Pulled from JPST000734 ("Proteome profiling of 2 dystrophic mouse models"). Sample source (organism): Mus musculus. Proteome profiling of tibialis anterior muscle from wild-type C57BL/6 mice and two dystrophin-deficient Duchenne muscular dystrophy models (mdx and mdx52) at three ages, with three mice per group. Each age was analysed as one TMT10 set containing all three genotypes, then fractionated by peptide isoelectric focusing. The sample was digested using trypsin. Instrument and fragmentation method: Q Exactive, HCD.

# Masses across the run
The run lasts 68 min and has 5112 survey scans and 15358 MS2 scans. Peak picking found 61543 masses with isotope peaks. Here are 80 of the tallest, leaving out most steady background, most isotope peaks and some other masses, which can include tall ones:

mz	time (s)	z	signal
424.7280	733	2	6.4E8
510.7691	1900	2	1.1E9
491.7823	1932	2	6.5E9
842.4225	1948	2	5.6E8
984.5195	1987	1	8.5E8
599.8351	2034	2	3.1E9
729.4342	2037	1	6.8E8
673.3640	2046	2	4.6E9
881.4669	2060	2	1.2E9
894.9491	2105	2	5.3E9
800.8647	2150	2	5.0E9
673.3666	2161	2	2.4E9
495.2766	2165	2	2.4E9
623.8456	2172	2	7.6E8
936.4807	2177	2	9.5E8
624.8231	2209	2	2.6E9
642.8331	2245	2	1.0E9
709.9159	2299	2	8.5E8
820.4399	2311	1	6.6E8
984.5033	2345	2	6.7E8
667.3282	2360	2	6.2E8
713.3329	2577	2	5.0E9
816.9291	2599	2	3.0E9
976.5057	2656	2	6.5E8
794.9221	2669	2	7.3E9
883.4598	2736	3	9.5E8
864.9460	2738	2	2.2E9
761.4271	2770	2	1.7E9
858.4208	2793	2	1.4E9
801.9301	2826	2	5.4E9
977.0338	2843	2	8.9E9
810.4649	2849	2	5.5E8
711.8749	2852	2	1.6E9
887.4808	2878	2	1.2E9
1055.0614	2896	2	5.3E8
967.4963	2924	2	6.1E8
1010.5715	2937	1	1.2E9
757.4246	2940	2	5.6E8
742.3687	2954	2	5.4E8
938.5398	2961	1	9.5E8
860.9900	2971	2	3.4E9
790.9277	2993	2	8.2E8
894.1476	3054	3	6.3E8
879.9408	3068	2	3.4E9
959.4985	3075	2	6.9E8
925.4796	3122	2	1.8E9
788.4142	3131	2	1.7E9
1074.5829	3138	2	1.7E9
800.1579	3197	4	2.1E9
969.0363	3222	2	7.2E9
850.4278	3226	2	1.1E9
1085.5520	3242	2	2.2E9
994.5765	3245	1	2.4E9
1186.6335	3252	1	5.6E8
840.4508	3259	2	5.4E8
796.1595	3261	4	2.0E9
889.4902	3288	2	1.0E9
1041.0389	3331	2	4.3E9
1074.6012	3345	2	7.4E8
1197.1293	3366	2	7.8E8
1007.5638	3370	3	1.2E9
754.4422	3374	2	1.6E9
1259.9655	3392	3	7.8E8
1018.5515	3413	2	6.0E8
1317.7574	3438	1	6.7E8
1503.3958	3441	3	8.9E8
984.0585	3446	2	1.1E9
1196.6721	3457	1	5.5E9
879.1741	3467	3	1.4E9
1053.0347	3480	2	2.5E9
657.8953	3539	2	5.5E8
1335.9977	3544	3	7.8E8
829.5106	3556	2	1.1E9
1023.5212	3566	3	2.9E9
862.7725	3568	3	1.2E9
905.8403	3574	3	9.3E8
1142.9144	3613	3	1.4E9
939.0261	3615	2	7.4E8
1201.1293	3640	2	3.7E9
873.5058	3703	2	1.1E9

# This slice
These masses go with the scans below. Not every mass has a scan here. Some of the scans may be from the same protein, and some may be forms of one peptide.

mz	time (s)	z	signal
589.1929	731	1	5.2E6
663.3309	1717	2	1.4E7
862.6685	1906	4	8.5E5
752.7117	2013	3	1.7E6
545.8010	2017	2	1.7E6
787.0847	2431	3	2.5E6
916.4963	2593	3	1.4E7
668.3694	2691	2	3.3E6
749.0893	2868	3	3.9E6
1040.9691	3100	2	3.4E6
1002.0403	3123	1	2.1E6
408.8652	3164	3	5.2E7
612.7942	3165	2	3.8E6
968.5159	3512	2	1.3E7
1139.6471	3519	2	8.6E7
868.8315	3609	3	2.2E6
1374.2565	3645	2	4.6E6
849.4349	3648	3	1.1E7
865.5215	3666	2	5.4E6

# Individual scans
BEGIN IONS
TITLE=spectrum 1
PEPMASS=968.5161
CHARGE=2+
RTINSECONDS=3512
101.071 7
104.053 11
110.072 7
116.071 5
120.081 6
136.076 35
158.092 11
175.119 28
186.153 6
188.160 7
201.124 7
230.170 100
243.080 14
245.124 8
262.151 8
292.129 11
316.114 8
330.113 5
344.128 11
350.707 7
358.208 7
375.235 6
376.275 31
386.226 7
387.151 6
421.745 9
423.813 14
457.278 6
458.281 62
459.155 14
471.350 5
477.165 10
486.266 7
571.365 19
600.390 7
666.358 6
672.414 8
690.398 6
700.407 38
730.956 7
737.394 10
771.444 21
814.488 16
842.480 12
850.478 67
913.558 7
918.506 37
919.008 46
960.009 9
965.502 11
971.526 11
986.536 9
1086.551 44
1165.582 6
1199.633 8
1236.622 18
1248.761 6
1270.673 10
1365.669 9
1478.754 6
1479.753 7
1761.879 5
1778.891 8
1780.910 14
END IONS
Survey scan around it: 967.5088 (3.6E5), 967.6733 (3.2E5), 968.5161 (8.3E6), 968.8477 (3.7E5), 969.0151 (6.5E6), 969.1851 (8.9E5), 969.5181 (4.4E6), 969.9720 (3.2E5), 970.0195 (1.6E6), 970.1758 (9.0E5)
Best match: [+229.1629]-K[+100.0160]LEAAEDIAYQLSR [probable]
Source protein: Prohibitin 1 (Phb1, P67778)
Interpreted peaks:
m/z 175.119: y1
m/z 262.151: y2
m/z 375.235: y3
m/z 666.358: y5
m/z 737.394: y6
m/z 850.478: y7
m/z 965.502: y8
m/z 1165.582: y10
m/z 1236.622: y11
m/z 1365.669: y12
m/z 1478.754: y13
m/z 458.281: b1
m/z 571.365: b2
m/z 700.407: b3
m/z 771.444: b4
m/z 842.480: b5
m/z 971.526: b6
m/z 1086.551: b7
m/z 1199.633: b8
m/z 1270.673: b9
m/z 158.092: y1-17
m/z 245.124: y2-17
m/z 358.208: y3-17
m/z 486.266: y4-17
m/z 672.414: a3
m/z 814.488: a5
m/z 960.009: precursor-17^2
m/z 201.124: LS internal
m/z 292.129: YQ internal
m/z 316.114: AED internal
m/z 387.151: AAED internal
m/z 101.071: imm. Q
m/z 136.076: imm. Y
m/z 230.170: cleaved tag
m/z 1479.753: y13 13C

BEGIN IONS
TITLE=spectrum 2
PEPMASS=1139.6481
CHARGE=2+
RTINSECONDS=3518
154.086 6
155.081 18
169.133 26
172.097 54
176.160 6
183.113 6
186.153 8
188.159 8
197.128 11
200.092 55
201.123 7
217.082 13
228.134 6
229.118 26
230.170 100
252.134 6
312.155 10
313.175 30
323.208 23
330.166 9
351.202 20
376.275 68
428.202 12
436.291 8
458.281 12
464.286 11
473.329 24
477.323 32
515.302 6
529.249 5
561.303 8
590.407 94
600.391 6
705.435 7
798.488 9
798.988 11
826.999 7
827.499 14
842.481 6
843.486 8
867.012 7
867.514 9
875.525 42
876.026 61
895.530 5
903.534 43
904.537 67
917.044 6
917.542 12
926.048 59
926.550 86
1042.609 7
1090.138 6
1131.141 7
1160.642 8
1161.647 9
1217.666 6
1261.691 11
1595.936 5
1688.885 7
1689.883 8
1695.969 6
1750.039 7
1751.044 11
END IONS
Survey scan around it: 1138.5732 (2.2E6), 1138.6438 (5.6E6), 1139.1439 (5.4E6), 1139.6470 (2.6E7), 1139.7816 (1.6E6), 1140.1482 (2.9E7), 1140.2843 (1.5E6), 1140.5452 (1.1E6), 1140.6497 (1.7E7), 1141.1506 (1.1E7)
Best match: no peptide assigned

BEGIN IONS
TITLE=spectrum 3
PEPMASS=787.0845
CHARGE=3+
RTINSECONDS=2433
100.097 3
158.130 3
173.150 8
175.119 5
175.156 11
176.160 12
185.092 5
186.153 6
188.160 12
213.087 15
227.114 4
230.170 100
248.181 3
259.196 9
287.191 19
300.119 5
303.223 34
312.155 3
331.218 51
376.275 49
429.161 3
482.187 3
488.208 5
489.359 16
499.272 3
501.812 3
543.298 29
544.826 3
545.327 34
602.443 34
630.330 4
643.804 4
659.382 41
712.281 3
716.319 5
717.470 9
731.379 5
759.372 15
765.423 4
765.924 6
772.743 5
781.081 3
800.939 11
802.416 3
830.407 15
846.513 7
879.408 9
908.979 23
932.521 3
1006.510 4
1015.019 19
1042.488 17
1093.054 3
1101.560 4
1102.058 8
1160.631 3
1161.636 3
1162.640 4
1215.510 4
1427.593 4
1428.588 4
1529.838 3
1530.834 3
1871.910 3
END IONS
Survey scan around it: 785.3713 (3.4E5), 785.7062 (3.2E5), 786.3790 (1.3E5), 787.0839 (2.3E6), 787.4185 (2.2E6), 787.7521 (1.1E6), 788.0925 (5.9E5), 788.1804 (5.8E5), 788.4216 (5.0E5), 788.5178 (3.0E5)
Best match: [+229.1629]-TPDSEAPDVESREDLIK[+229.1629] [confident]
Source protein: Protein phosphatase 1 regulatory subunit 21 (Ppp1r21, Q3TDD9)
Interpreted peaks:
m/z 376.275: y1
m/z 489.359: y2
m/z 602.443: y3
m/z 717.470: y4
m/z 846.513: y5
m/z 501.812: y6^2
m/z 545.327: y7^2
m/z 659.382: y9^2
m/z 1529.838: y11
m/z 765.423: y11^2
m/z 800.939: y12^2
m/z 908.979: y14^2
m/z 1015.019: y16^2
m/z 331.218: b1
m/z 543.298: b3
m/z 630.330: b4
m/z 759.372: b5
m/z 830.407: b6
m/z 1042.488: b8
m/z 879.408: b14^2
m/z 1006.510: y16-17^2
m/z 303.223: a1
m/z 731.379: a5
m/z 802.416: a6
m/z 781.081: precursor-18^3
m/z 185.092: PD-28 internal
m/z 213.087: PD internal
m/z 300.119: PDS internal
m/z 312.155: PDV internal
m/z 429.161: PDSE internal
m/z 488.208: SRED internal
m/z 230.170: cleaved tag
m/z 765.924: y11^2 13C
m/z 1530.834: y11 13C

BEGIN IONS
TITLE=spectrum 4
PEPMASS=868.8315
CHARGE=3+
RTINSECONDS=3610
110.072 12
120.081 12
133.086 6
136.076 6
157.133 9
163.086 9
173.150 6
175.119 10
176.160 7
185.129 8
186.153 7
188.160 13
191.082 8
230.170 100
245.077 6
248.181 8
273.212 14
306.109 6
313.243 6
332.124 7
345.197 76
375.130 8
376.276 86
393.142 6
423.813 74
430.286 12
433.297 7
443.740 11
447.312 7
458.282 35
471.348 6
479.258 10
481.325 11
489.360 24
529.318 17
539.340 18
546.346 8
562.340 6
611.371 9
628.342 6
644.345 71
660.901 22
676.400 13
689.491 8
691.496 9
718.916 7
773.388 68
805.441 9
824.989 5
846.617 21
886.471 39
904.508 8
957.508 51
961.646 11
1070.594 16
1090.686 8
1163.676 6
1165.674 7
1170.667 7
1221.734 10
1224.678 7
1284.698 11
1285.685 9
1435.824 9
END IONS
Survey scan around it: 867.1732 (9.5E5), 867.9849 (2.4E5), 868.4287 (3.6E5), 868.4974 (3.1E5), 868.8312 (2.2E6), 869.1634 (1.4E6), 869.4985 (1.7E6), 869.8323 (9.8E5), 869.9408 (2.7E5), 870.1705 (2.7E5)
Best match: [+229.1629]-DLADELALVDVMEDK[+229.1629]LK[+229.1629] [confident]
Source protein: L-lactate dehydrogenase A chain (Ldha, P06151)
Interpreted peaks:
m/z 376.276: y1
m/z 489.360: y2
m/z 846.617: y3
m/z 423.813: y3^2
m/z 961.646: y4
m/z 481.325: y4^2
m/z 1090.686: y5
m/z 1221.734: y6
m/z 611.371: y6^2
m/z 660.901: y7^2
m/z 1435.824: y8
m/z 345.197: b1
m/z 458.282: b2
m/z 529.318: b3
m/z 644.345: b4
m/z 773.388: b5
m/z 886.471: b6
m/z 957.508: b7
m/z 1070.594: b8
m/z 1284.698: b10
m/z 471.348: y2-18
m/z 430.286: a2
m/z 157.133: LA-28 internal
m/z 185.129: LA internal
m/z 245.077: DE internal
m/z 230.170: cleaved tag

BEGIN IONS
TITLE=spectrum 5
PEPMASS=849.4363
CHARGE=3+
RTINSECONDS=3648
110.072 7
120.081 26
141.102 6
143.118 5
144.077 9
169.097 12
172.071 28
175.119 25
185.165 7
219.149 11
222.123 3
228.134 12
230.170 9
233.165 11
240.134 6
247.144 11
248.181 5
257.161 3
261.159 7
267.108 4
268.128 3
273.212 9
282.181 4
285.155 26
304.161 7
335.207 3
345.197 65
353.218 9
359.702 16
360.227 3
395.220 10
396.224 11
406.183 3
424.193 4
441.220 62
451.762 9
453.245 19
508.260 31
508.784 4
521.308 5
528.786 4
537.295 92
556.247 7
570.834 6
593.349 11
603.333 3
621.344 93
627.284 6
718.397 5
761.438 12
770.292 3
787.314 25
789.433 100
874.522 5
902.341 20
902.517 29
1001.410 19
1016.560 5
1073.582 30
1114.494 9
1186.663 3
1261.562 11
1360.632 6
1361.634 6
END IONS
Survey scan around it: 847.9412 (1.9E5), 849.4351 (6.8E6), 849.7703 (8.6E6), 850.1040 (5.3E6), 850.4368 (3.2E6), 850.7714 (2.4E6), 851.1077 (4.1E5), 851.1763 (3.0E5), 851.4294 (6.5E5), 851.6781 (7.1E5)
Best match: [+229.1629]-N[+0.9840]YLPAINGIVFLVDC[+57.0215]ADHER [confident]
Source protein: Small COPII coat GTPase SAR1B (Sar1b, Q9CQC9)
Interpreted peaks:
m/z 175.119: y1
m/z 304.161: y2
m/z 441.220: y3
m/z 556.247: y4
m/z 627.284: y5
m/z 787.314: y6
m/z 902.341: y7
m/z 1001.410: y8
m/z 1114.494: y9
m/z 1261.562: y10
m/z 1360.632: y11
m/z 345.197: b1
m/z 508.260: b2
m/z 621.344: b3
m/z 718.397: b4
m/z 789.433: b5
m/z 902.517: b6
m/z 1016.560: b7
m/z 1073.582: b8
m/z 1186.663: b9
m/z 424.193: y3-17
m/z 770.292: y6-17
m/z 603.333: b3-18
m/z 593.349: a3
m/z 761.438: a5
m/z 874.522: a6
m/z 141.102: PA-28 internal
m/z 144.077: NG-28 internal
m/z 169.097: PA internal
m/z 172.071: NG internal
m/z 219.149: VF-28 internal
m/z 228.134: IN internal
m/z 233.165: FL-28 internal
m/z 247.144: VF internal
m/z 261.159: FL internal
m/z 267.108: HE internal
m/z 282.181: LPA internal
m/z 285.155: ING internal
m/z 360.227: IVF internal
m/z 396.224: PAIN internal
m/z 453.245: PAING internal
m/z 110.072: imm. H
m/z 120.081: imm. F
m/z 230.170: cleaved tag
m/z 1361.634: y11 13C

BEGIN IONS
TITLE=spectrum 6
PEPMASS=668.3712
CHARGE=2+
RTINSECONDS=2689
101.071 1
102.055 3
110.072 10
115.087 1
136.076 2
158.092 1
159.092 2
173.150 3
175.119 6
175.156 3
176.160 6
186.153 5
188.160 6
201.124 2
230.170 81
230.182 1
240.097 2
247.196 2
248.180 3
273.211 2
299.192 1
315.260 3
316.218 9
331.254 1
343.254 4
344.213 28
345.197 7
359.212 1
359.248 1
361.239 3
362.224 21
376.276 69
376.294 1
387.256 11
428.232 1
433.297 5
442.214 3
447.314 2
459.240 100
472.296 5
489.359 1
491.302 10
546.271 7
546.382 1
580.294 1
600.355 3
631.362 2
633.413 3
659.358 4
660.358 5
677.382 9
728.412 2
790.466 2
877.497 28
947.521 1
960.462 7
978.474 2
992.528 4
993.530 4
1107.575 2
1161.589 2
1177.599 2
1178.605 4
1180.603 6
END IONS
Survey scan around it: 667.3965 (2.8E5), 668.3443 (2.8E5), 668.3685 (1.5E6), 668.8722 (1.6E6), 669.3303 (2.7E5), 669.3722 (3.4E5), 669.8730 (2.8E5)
Best match: [+229.1629]-NN[+0.9840]SLWDK[+229.1629] [confident]
Source protein: Long-chain-fatty-acid--CoA ligase 1 (Acsl1, P41216)
Interpreted peaks:
m/z 376.276: y1
m/z 491.302: y2
m/z 677.382: y3
m/z 790.466: y4
m/z 877.497: y5
m/z 992.528: y6
m/z 344.213: b1
m/z 459.240: b2
m/z 546.271: b3
m/z 659.358: b4
m/z 960.462: b6
m/z 359.248: y1-17
m/z 660.358: y3-17
m/z 442.214: b2-17
m/z 316.218: a1
m/z 631.362: a4
m/z 201.124: SL internal
m/z 159.092: imm. W
m/z 230.170: cleaved tag
m/z 993.530: y6 13C

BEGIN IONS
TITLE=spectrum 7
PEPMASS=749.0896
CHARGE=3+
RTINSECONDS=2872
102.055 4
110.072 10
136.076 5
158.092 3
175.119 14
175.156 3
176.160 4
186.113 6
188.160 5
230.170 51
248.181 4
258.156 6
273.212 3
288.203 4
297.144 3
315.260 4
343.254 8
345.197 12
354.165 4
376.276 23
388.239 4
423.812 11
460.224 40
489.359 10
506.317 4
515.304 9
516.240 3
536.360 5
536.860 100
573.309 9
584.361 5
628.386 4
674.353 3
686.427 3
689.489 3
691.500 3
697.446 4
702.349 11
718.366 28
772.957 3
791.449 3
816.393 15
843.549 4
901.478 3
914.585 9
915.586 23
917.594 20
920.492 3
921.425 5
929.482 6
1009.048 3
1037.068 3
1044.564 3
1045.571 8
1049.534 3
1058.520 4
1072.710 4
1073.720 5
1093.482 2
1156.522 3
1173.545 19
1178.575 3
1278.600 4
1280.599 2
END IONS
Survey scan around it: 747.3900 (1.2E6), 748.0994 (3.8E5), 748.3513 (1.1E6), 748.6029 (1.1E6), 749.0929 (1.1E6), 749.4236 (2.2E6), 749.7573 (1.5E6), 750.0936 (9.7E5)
Best match: [+229.1629]-DDLENLEDPEK[+229.1629]LK[+229.1629] [confident]
Source protein: C->U-editing enzyme APOBEC-2 (Apobec2, Q9WV35)
Interpreted peaks:
m/z 376.276: y1
m/z 489.359: y2
m/z 423.812: y3^2
m/z 1072.710: y5
m/z 536.860: y5^2
m/z 345.197: b1
m/z 460.224: b2
m/z 573.309: b3
m/z 702.349: b4
m/z 816.393: b5
m/z 929.482: b6
m/z 1058.520: b7
m/z 1173.545: b8
m/z 1156.522: b8-17
m/z 674.353: a4
m/z 901.478: a6
m/z 584.361: PEK[+229.1629] internal
m/z 697.446: PEK[+229.1629]L internal
m/z 102.055: imm. E
m/z 230.170: cleaved tag
m/z 1073.720: y5 13C

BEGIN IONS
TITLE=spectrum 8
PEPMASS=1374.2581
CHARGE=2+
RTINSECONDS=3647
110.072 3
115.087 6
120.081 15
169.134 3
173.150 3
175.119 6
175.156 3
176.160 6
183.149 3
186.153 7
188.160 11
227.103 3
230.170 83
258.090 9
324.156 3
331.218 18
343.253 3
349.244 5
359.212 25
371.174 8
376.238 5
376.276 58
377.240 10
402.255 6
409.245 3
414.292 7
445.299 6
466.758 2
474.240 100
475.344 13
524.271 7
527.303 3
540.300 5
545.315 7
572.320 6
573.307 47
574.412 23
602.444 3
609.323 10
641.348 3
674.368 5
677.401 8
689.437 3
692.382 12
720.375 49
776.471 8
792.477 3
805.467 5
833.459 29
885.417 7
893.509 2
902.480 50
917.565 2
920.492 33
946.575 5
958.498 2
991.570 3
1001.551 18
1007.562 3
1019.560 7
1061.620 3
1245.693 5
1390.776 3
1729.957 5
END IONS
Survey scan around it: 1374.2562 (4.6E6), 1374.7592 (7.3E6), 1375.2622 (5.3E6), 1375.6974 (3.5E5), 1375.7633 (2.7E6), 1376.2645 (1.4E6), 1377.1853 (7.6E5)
Best match: [+229.1629]-EDVFLSVPC[+57.0215]ILGQNGISDVVK[+229.1629] [confident]
Source protein: L-lactate dehydrogenase A chain (Ldha, P06151)
Interpreted peaks:
m/z 376.276: y1
m/z 475.344: y2
m/z 574.412: y3
m/z 689.437: y4
m/z 776.471: y5
m/z 946.575: y7
m/z 1245.693: y10
m/z 359.212: b1
m/z 474.240: b2
m/z 573.307: b3
m/z 720.375: b4
m/z 833.459: b5
m/z 920.492: b6
m/z 1019.560: b7
m/z 902.480: b6-18
m/z 1001.551: b7-18
m/z 331.218: a1
m/z 545.315: a3
m/z 692.382: a4
m/z 805.467: a5
m/z 991.570: a7
m/z 258.090: PC[+57.0215] internal
m/z 371.174: PC[+57.0215]I internal
m/z 120.081: imm. F
m/z 230.170: cleaved tag

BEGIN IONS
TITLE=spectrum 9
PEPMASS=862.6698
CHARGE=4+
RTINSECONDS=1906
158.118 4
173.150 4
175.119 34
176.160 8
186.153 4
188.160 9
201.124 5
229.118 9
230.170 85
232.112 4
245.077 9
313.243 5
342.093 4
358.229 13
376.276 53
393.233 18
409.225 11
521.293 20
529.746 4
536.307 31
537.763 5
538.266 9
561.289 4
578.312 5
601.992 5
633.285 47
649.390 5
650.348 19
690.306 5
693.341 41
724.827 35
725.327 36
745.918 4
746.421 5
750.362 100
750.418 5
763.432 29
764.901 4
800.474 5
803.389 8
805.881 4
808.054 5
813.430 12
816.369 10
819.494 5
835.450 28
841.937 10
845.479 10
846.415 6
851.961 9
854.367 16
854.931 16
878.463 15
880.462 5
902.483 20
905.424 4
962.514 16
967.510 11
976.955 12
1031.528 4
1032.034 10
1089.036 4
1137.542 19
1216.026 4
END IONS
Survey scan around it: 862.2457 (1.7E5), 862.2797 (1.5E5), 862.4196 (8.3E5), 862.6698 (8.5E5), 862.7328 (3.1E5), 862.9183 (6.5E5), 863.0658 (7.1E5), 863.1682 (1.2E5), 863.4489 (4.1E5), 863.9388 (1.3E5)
Best match: [+229.1629]-YQGDGIVEDDEETM[+15.9949]ENNEEK[+229.1629]K[+229.1629]DR picked at isotope +1 [probable]
Source protein: Bcl-2-associated transcription factor 1 (Bclaf1, Q8K019)
Interpreted peaks:
m/z 175.119: y1
m/z 745.918: y8^2
m/z 393.233: b1
m/z 521.293: b2
m/z 578.312: b3
m/z 693.341: b4
m/z 750.362: b5
m/z 962.514: b7
m/z 561.289: b3-17
m/z 846.415: b6-17
m/z 230.170: cleaved tag
m/z 746.421: y8^2 13C

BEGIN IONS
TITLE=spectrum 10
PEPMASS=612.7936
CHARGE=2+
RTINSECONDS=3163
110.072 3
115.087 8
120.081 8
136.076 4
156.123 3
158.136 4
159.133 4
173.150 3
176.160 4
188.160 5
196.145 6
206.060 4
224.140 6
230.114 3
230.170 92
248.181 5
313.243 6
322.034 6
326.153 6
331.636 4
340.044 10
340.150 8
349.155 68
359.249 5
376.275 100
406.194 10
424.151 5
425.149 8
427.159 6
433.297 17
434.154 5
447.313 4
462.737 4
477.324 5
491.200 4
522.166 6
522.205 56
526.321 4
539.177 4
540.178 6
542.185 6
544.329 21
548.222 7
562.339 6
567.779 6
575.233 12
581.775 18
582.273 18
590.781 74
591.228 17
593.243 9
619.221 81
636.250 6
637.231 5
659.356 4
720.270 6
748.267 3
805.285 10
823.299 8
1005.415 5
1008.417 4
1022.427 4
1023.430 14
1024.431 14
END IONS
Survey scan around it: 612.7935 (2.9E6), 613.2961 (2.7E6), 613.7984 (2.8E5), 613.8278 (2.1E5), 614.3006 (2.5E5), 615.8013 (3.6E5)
Best match: [+42.0106]-M[+15.9949]PNM[+15.9949]AETK[+229.1629] [probable]
Source protein: Migration and invasion-inhibitory protein (Miip, A2A7Y5)
Interpreted peaks:
m/z 376.275: y1
m/z 477.324: y2
m/z 619.221: b5
m/z 748.267: b6
m/z 359.249: y1-17
m/z 591.228: a5
m/z 720.270: a6
m/z 230.170: cleaved tag

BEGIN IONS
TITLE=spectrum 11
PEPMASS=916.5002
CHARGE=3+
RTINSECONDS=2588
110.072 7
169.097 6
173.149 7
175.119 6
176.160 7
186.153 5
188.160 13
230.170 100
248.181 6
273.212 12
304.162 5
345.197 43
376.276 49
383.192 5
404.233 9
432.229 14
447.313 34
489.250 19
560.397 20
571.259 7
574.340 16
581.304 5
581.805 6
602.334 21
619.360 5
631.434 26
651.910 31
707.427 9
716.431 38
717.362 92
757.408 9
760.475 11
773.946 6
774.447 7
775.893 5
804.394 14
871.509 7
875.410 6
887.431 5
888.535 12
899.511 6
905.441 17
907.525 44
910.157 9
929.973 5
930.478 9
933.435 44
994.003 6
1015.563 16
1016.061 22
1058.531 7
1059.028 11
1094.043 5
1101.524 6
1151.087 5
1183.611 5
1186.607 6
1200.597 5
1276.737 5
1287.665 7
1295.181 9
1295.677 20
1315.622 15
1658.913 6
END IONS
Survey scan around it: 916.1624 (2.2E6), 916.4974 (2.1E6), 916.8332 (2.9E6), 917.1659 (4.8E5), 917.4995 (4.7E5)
Best match: [+229.1629]-DSGLDSEPAVDEGK[+229.1629]QEALAK[+229.1629] picked at isotope +1 [confident]
Source protein: Alpha-protein kinase 3 (Alpk3, Q924C5)
Interpreted peaks:
m/z 376.276: y1
m/z 447.313: y2
m/z 560.397: y3
m/z 631.434: y4
m/z 760.475: y5
m/z 888.535: y6
m/z 651.910: y8^2
m/z 716.431: y9^2
m/z 773.946: y10^2
m/z 907.525: y13^2
m/z 1015.563: y15^2
m/z 345.197: b1
m/z 432.229: b2
m/z 489.250: b3
m/z 602.334: b4
m/z 717.362: b5
m/z 804.394: b6
m/z 933.435: b7
m/z 1101.524: b9
m/z 1200.597: b10
m/z 1315.622: b11
m/z 929.973: b14^2
m/z 994.003: b15^2
m/z 1058.531: b16^2
m/z 1094.043: b17^2
m/z 871.509: y6-17
m/z 707.427: y9-18^2
m/z 404.233: a2
m/z 574.340: a4
m/z 905.441: a7
m/z 910.157: precursor-18^3
m/z 169.097: PA internal
m/z 383.192: PAVD internal
m/z 230.170: cleaved tag
m/z 774.447: y10^2 13C
m/z 930.478: b14^2 13C
m/z 1016.061: y15^2 13C
m/z 1059.028: b16^2 13C

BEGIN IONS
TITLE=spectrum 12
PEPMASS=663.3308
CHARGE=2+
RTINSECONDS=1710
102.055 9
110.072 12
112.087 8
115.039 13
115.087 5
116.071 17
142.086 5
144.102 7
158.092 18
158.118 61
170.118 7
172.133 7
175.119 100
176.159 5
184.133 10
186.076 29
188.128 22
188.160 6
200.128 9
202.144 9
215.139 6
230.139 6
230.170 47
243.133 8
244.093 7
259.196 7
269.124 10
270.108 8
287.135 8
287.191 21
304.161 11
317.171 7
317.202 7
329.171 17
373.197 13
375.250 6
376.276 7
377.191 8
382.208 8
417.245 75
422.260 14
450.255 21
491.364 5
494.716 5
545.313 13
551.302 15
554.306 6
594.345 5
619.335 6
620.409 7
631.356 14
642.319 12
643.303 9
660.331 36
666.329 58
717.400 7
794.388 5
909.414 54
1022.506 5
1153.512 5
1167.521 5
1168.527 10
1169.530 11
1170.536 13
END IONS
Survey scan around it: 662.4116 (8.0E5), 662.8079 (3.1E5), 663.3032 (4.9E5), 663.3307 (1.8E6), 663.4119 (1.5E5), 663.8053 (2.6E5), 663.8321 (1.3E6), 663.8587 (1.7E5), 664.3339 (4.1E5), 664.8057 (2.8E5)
Best match: [+229.1629]-GYTDQDLER [confident]
Source protein: ATP-binding cassette sub-family D member 2 (Abcd2, Q61285)
Interpreted peaks:
m/z 175.119: y1
m/z 304.161: y2
m/z 417.245: y3
m/z 660.331: y5
m/z 287.191: b1
m/z 450.255: b2
m/z 551.302: b3
m/z 666.329: b4
m/z 794.388: b5
m/z 909.414: b6
m/z 1022.506: b7
m/z 158.092: y1-17
m/z 287.135: y2-17
m/z 642.319: y5-18
m/z 643.303: y5-17
m/z 259.196: a1
m/z 422.260: a2
m/z 215.139: LE-28 internal
m/z 243.133: LE internal
m/z 244.093: DQ internal
m/z 102.055: imm. E
m/z 112.087: imm. R-17
m/z 230.170: cleaved tag

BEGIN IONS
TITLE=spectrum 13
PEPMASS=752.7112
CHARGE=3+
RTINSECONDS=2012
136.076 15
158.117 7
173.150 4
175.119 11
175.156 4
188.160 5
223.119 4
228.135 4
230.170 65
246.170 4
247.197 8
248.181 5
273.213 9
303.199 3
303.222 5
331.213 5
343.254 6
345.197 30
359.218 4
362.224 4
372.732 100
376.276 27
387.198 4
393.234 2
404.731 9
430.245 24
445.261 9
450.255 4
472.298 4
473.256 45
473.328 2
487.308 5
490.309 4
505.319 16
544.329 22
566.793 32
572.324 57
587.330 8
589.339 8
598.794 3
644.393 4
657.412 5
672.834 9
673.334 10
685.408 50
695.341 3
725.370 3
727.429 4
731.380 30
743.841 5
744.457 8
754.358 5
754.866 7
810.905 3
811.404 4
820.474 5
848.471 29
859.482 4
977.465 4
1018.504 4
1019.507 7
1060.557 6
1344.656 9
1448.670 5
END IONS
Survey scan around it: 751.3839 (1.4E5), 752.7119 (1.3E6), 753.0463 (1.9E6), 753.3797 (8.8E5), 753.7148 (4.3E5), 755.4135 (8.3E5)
Best match: [+229.1629]-DQVIYPDSADDM[+15.9949]REK[+229.1629] [confident]
Source protein: ATP-binding cassette sub-family D member 2 (Abcd2, Q61285)
Interpreted peaks:
m/z 376.276: y1
m/z 505.319: y2
m/z 331.213: y3^2
m/z 404.731: y4^2
m/z 598.794: y8^2
m/z 345.197: b1
m/z 473.256: b2
m/z 572.324: b3
m/z 685.408: b4
m/z 848.471: b5
m/z 1060.557: b7
m/z 1448.670: b11
m/z 487.308: y2-18
m/z 644.393: y3-17
m/z 744.457: y4-64
m/z 372.732: y4-64^2
m/z 859.482: y5-64
m/z 566.793: y8-64^2
m/z 1344.656: y10-64
m/z 445.261: a2
m/z 544.329: a3
m/z 657.412: a4
m/z 820.474: a5
m/z 731.380: precursor-64^3
m/z 228.135: QV internal
m/z 136.076: imm. Y
m/z 230.170: cleaved tag

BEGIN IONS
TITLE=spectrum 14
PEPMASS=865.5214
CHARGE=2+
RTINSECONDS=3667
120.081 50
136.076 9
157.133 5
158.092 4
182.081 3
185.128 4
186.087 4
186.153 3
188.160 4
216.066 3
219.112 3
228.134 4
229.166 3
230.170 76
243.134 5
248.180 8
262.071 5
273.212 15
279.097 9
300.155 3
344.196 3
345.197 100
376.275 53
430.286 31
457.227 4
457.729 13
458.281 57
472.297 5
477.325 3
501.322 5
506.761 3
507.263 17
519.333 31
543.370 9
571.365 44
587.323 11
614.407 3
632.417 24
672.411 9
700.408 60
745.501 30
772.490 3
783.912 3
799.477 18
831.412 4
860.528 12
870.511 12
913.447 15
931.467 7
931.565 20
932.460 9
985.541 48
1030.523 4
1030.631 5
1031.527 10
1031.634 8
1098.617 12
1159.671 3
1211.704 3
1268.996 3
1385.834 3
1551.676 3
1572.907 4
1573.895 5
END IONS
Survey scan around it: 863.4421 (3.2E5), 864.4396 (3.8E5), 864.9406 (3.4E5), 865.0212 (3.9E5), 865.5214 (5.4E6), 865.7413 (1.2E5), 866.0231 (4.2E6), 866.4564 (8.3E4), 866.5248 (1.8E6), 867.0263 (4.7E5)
Best match: [+229.1629]-DLLEVADILE[+14.0157]K[+229.1629] [probable]
Source protein: GrpE protein homolog 1, mitochondrial (Grpel1, Q99LP6)
Interpreted peaks:
m/z 376.275: y1
m/z 519.333: y2
m/z 632.417: y3
m/z 745.501: y4
m/z 860.528: y5
m/z 931.565: y6
m/z 1030.631: y7
m/z 1159.671: y8
m/z 1385.834: y10
m/z 345.197: b1
m/z 458.281: b2
m/z 571.365: b3
m/z 700.408: b4
m/z 799.477: b5
m/z 870.511: b6
m/z 985.541: b7
m/z 1098.617: b8
m/z 1211.704: b9
m/z 501.322: y2-18
m/z 614.407: y3-18
m/z 430.286: a2
m/z 543.370: a3
m/z 672.411: a4
m/z 243.134: LE internal
m/z 300.155: EVA internal
m/z 230.170: cleaved tag

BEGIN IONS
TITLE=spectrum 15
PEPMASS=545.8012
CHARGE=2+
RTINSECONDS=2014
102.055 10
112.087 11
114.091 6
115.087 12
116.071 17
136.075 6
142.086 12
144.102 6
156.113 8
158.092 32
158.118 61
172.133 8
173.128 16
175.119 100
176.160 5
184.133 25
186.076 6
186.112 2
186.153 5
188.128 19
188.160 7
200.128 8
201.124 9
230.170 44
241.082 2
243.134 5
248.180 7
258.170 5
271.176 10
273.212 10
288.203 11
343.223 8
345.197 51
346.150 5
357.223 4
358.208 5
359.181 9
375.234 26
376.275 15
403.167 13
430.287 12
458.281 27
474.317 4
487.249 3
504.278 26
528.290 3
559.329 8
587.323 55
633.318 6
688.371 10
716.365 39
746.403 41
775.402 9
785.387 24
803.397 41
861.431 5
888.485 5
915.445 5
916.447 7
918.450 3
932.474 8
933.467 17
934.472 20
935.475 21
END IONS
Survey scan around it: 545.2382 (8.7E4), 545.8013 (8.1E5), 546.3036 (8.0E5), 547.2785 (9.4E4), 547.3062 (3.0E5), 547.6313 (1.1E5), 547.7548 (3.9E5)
Best match: [+229.1629]-DLEESIR [confident]
Source protein: Nebulin (Neb, A0A571BF58)
Interpreted peaks:
m/z 175.119: y1
m/z 288.203: y2
m/z 375.234: y3
m/z 504.278: y4
m/z 633.318: y5
m/z 746.403: y6
m/z 345.197: b1
m/z 458.281: b2
m/z 587.323: b3
m/z 716.365: b4
m/z 803.397: b5
m/z 158.092: y1-17
m/z 271.176: y2-17
m/z 357.223: y3-18
m/z 358.208: y3-17
m/z 487.249: y4-17
m/z 785.387: b5-18
m/z 430.287: a2
m/z 559.329: a3
m/z 688.371: a4
m/z 775.402: a5
m/z 173.128: SI-28 internal
m/z 201.124: SI internal
m/z 243.134: LE internal
m/z 102.055: imm. E
m/z 112.087: imm. R-17
m/z 230.170: cleaved tag

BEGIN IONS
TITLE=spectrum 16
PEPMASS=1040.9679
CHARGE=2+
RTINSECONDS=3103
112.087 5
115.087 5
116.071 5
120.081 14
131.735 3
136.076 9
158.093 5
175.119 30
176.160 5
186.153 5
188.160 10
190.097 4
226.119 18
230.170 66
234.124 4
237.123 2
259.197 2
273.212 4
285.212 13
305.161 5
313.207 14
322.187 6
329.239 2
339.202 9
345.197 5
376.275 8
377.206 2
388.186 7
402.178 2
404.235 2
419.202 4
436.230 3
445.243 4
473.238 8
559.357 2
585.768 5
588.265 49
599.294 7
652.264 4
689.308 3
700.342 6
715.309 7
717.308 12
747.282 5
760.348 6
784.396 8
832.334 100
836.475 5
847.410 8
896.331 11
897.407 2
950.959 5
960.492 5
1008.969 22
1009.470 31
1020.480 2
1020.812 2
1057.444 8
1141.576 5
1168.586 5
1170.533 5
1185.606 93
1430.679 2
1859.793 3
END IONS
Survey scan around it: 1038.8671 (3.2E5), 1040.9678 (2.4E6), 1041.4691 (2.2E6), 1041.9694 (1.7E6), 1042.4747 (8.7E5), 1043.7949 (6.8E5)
Best match: [+229.1629]-M[+15.9949]C[+57.0215]DEDPQLFTYNFR [confident]
Source protein: Dimethyladenosine transferase 1, mitochondrial (Tfb1m, Q8JZM0)
Interpreted peaks:
m/z 175.119: y1
m/z 322.187: y2
m/z 436.230: y3
m/z 599.294: y4
m/z 700.342: y5
m/z 847.410: y6
m/z 960.492: y7
m/z 1185.606: y9
m/z 377.206: b1
m/z 652.264: b3
m/z 896.331: b5
m/z 158.093: y1-17
m/z 305.161: y2-17
m/z 419.202: y3-17
m/z 1168.586: y9-17
m/z 473.238: b2-64
m/z 588.265: b3-64
m/z 717.308: b4-64
m/z 832.334: b5-64
m/z 1057.444: b7-64
m/z 1170.533: b8-64
m/z 1008.969: precursor-64^2
m/z 339.202: PQL internal
m/z 112.087: imm. R-17
m/z 120.081: imm. F
m/z 136.076: imm. Y
m/z 230.170: cleaved tag
m/z 1009.470: precursor-64^2 13C

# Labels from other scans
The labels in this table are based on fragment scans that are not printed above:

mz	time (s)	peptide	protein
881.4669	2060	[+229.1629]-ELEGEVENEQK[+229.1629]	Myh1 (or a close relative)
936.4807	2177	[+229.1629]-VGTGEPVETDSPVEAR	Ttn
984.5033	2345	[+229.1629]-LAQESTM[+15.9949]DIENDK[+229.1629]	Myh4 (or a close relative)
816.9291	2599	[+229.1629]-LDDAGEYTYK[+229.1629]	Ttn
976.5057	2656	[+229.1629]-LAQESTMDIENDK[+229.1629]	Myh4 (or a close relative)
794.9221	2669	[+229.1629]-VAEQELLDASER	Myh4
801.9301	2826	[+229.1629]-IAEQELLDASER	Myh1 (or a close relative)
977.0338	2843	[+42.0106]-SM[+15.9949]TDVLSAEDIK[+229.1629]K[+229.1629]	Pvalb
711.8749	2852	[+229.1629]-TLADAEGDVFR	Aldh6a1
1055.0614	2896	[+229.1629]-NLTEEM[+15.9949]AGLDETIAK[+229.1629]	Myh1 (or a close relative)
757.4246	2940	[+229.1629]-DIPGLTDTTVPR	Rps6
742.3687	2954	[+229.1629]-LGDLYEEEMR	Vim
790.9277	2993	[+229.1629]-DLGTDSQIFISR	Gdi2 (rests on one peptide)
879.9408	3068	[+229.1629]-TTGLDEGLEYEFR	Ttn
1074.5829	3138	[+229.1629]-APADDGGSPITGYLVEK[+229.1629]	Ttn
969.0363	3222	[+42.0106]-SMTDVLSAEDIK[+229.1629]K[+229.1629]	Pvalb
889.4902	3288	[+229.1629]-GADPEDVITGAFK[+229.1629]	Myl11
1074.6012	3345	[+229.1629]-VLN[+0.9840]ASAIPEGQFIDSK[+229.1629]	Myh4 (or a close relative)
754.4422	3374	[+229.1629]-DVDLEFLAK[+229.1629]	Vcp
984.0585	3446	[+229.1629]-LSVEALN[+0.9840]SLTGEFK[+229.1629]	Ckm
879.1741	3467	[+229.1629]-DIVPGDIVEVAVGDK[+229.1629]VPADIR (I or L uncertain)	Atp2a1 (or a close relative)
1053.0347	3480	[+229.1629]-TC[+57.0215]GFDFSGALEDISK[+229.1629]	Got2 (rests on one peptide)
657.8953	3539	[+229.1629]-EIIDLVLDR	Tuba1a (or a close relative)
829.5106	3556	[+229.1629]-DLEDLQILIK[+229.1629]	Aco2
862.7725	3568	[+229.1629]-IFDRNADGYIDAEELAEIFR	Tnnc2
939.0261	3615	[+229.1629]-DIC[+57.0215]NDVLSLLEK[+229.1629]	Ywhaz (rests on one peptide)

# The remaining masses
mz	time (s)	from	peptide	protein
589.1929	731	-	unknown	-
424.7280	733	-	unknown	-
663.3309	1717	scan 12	[+229.1629]-GYTDQDLER	Abcd2
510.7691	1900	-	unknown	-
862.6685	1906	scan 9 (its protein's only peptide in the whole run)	[+229.1629]-YQGDGIVEDDEETM[+15.9949]ENNEEK[+229.1629]K[+229.1629]DR picked at isotope +1	Bclaf1 (rests on one peptide)
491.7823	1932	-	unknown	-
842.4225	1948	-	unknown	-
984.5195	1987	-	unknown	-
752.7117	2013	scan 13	[+229.1629]-DQVIYPDSADDM[+15.9949]REK[+229.1629]	Abcd2
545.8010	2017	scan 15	[+229.1629]-DLEESIR	Neb
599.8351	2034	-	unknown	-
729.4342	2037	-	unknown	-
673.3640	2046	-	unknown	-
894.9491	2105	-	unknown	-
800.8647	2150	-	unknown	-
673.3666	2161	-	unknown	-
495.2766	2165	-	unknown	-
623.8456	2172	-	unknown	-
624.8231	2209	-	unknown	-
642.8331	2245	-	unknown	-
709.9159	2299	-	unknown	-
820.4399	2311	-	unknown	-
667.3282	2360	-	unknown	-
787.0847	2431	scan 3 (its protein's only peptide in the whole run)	[+229.1629]-TPDSEAPDVESREDLIK[+229.1629]	Ppp1r21 (rests on one peptide)
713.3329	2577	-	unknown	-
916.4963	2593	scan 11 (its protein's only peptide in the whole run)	[+229.1629]-DSGLDSEPAVDEGK[+229.1629]QEALAK[+229.1629] picked at isotope +1	Alpk3 (rests on one peptide)
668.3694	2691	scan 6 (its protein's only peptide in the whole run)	[+229.1629]-NN[+0.9840]SLWDK[+229.1629]	Acsl1 (rests on one peptide)
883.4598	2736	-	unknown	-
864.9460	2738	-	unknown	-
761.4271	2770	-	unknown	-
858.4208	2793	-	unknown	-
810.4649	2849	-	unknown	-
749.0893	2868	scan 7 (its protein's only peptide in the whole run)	[+229.1629]-DDLENLEDPEK[+229.1629]LK[+229.1629]	Apobec2 (rests on one peptide)
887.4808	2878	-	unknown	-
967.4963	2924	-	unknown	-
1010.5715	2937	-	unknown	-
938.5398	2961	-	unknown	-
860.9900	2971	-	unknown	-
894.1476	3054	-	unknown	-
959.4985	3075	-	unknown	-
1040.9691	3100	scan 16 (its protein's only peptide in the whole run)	[+229.1629]-M[+15.9949]C[+57.0215]DEDPQLFTYNFR	Tfb1m (rests on one peptide)
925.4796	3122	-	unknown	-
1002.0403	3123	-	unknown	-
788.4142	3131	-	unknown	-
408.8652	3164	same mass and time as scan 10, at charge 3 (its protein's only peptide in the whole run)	[+42.0106]-M[+15.9949]PNM[+15.9949]AETK[+229.1629]	Miip (rests on one peptide)
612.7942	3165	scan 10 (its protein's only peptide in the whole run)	[+42.0106]-M[+15.9949]PNM[+15.9949]AETK[+229.1629]	Miip (rests on one peptide)
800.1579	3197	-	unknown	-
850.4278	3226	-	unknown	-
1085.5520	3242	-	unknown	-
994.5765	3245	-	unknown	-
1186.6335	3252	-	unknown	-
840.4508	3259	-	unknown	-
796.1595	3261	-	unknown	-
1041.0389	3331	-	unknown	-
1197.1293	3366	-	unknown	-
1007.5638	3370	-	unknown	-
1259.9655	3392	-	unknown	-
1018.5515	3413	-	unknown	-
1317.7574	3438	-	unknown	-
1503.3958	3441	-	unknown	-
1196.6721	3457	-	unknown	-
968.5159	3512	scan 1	[+229.1629]-K[+100.0160]LEAAEDIAYQLSR	Phb1
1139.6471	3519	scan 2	unknown	-
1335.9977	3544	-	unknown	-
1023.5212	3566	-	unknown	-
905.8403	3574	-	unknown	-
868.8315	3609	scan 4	[+229.1629]-DLADELALVDVMEDK[+229.1629]LK[+229.1629]	Ldha
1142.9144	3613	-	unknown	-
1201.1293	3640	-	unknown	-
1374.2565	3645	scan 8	[+229.1629]-EDVFLSVPC[+57.0215]ILGQNGISDVVK[+229.1629]	Ldha
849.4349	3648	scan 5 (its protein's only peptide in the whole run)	[+229.1629]-N[+0.9840]YLPAINGIVFLVDC[+57.0215]ADHER	Sar1b (rests on one peptide)
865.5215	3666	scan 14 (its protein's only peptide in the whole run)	[+229.1629]-DLLEVADILE[+14.0157]K[+229.1629]	Grpel1 (rests on one peptide)
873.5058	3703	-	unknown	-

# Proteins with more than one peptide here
- Scans 4 and 8: 2 peptides of L-lactate dehydrogenase A chain (Ldha, P06151). These scans cover residues 43-59 and 285-305 of its 332 residues.
- Scans 12 and 13: 2 peptides of ATP-binding cassette sub-family D member 2 (Abcd2, Q61285). These scans cover residues 560-583 of its 741 residues.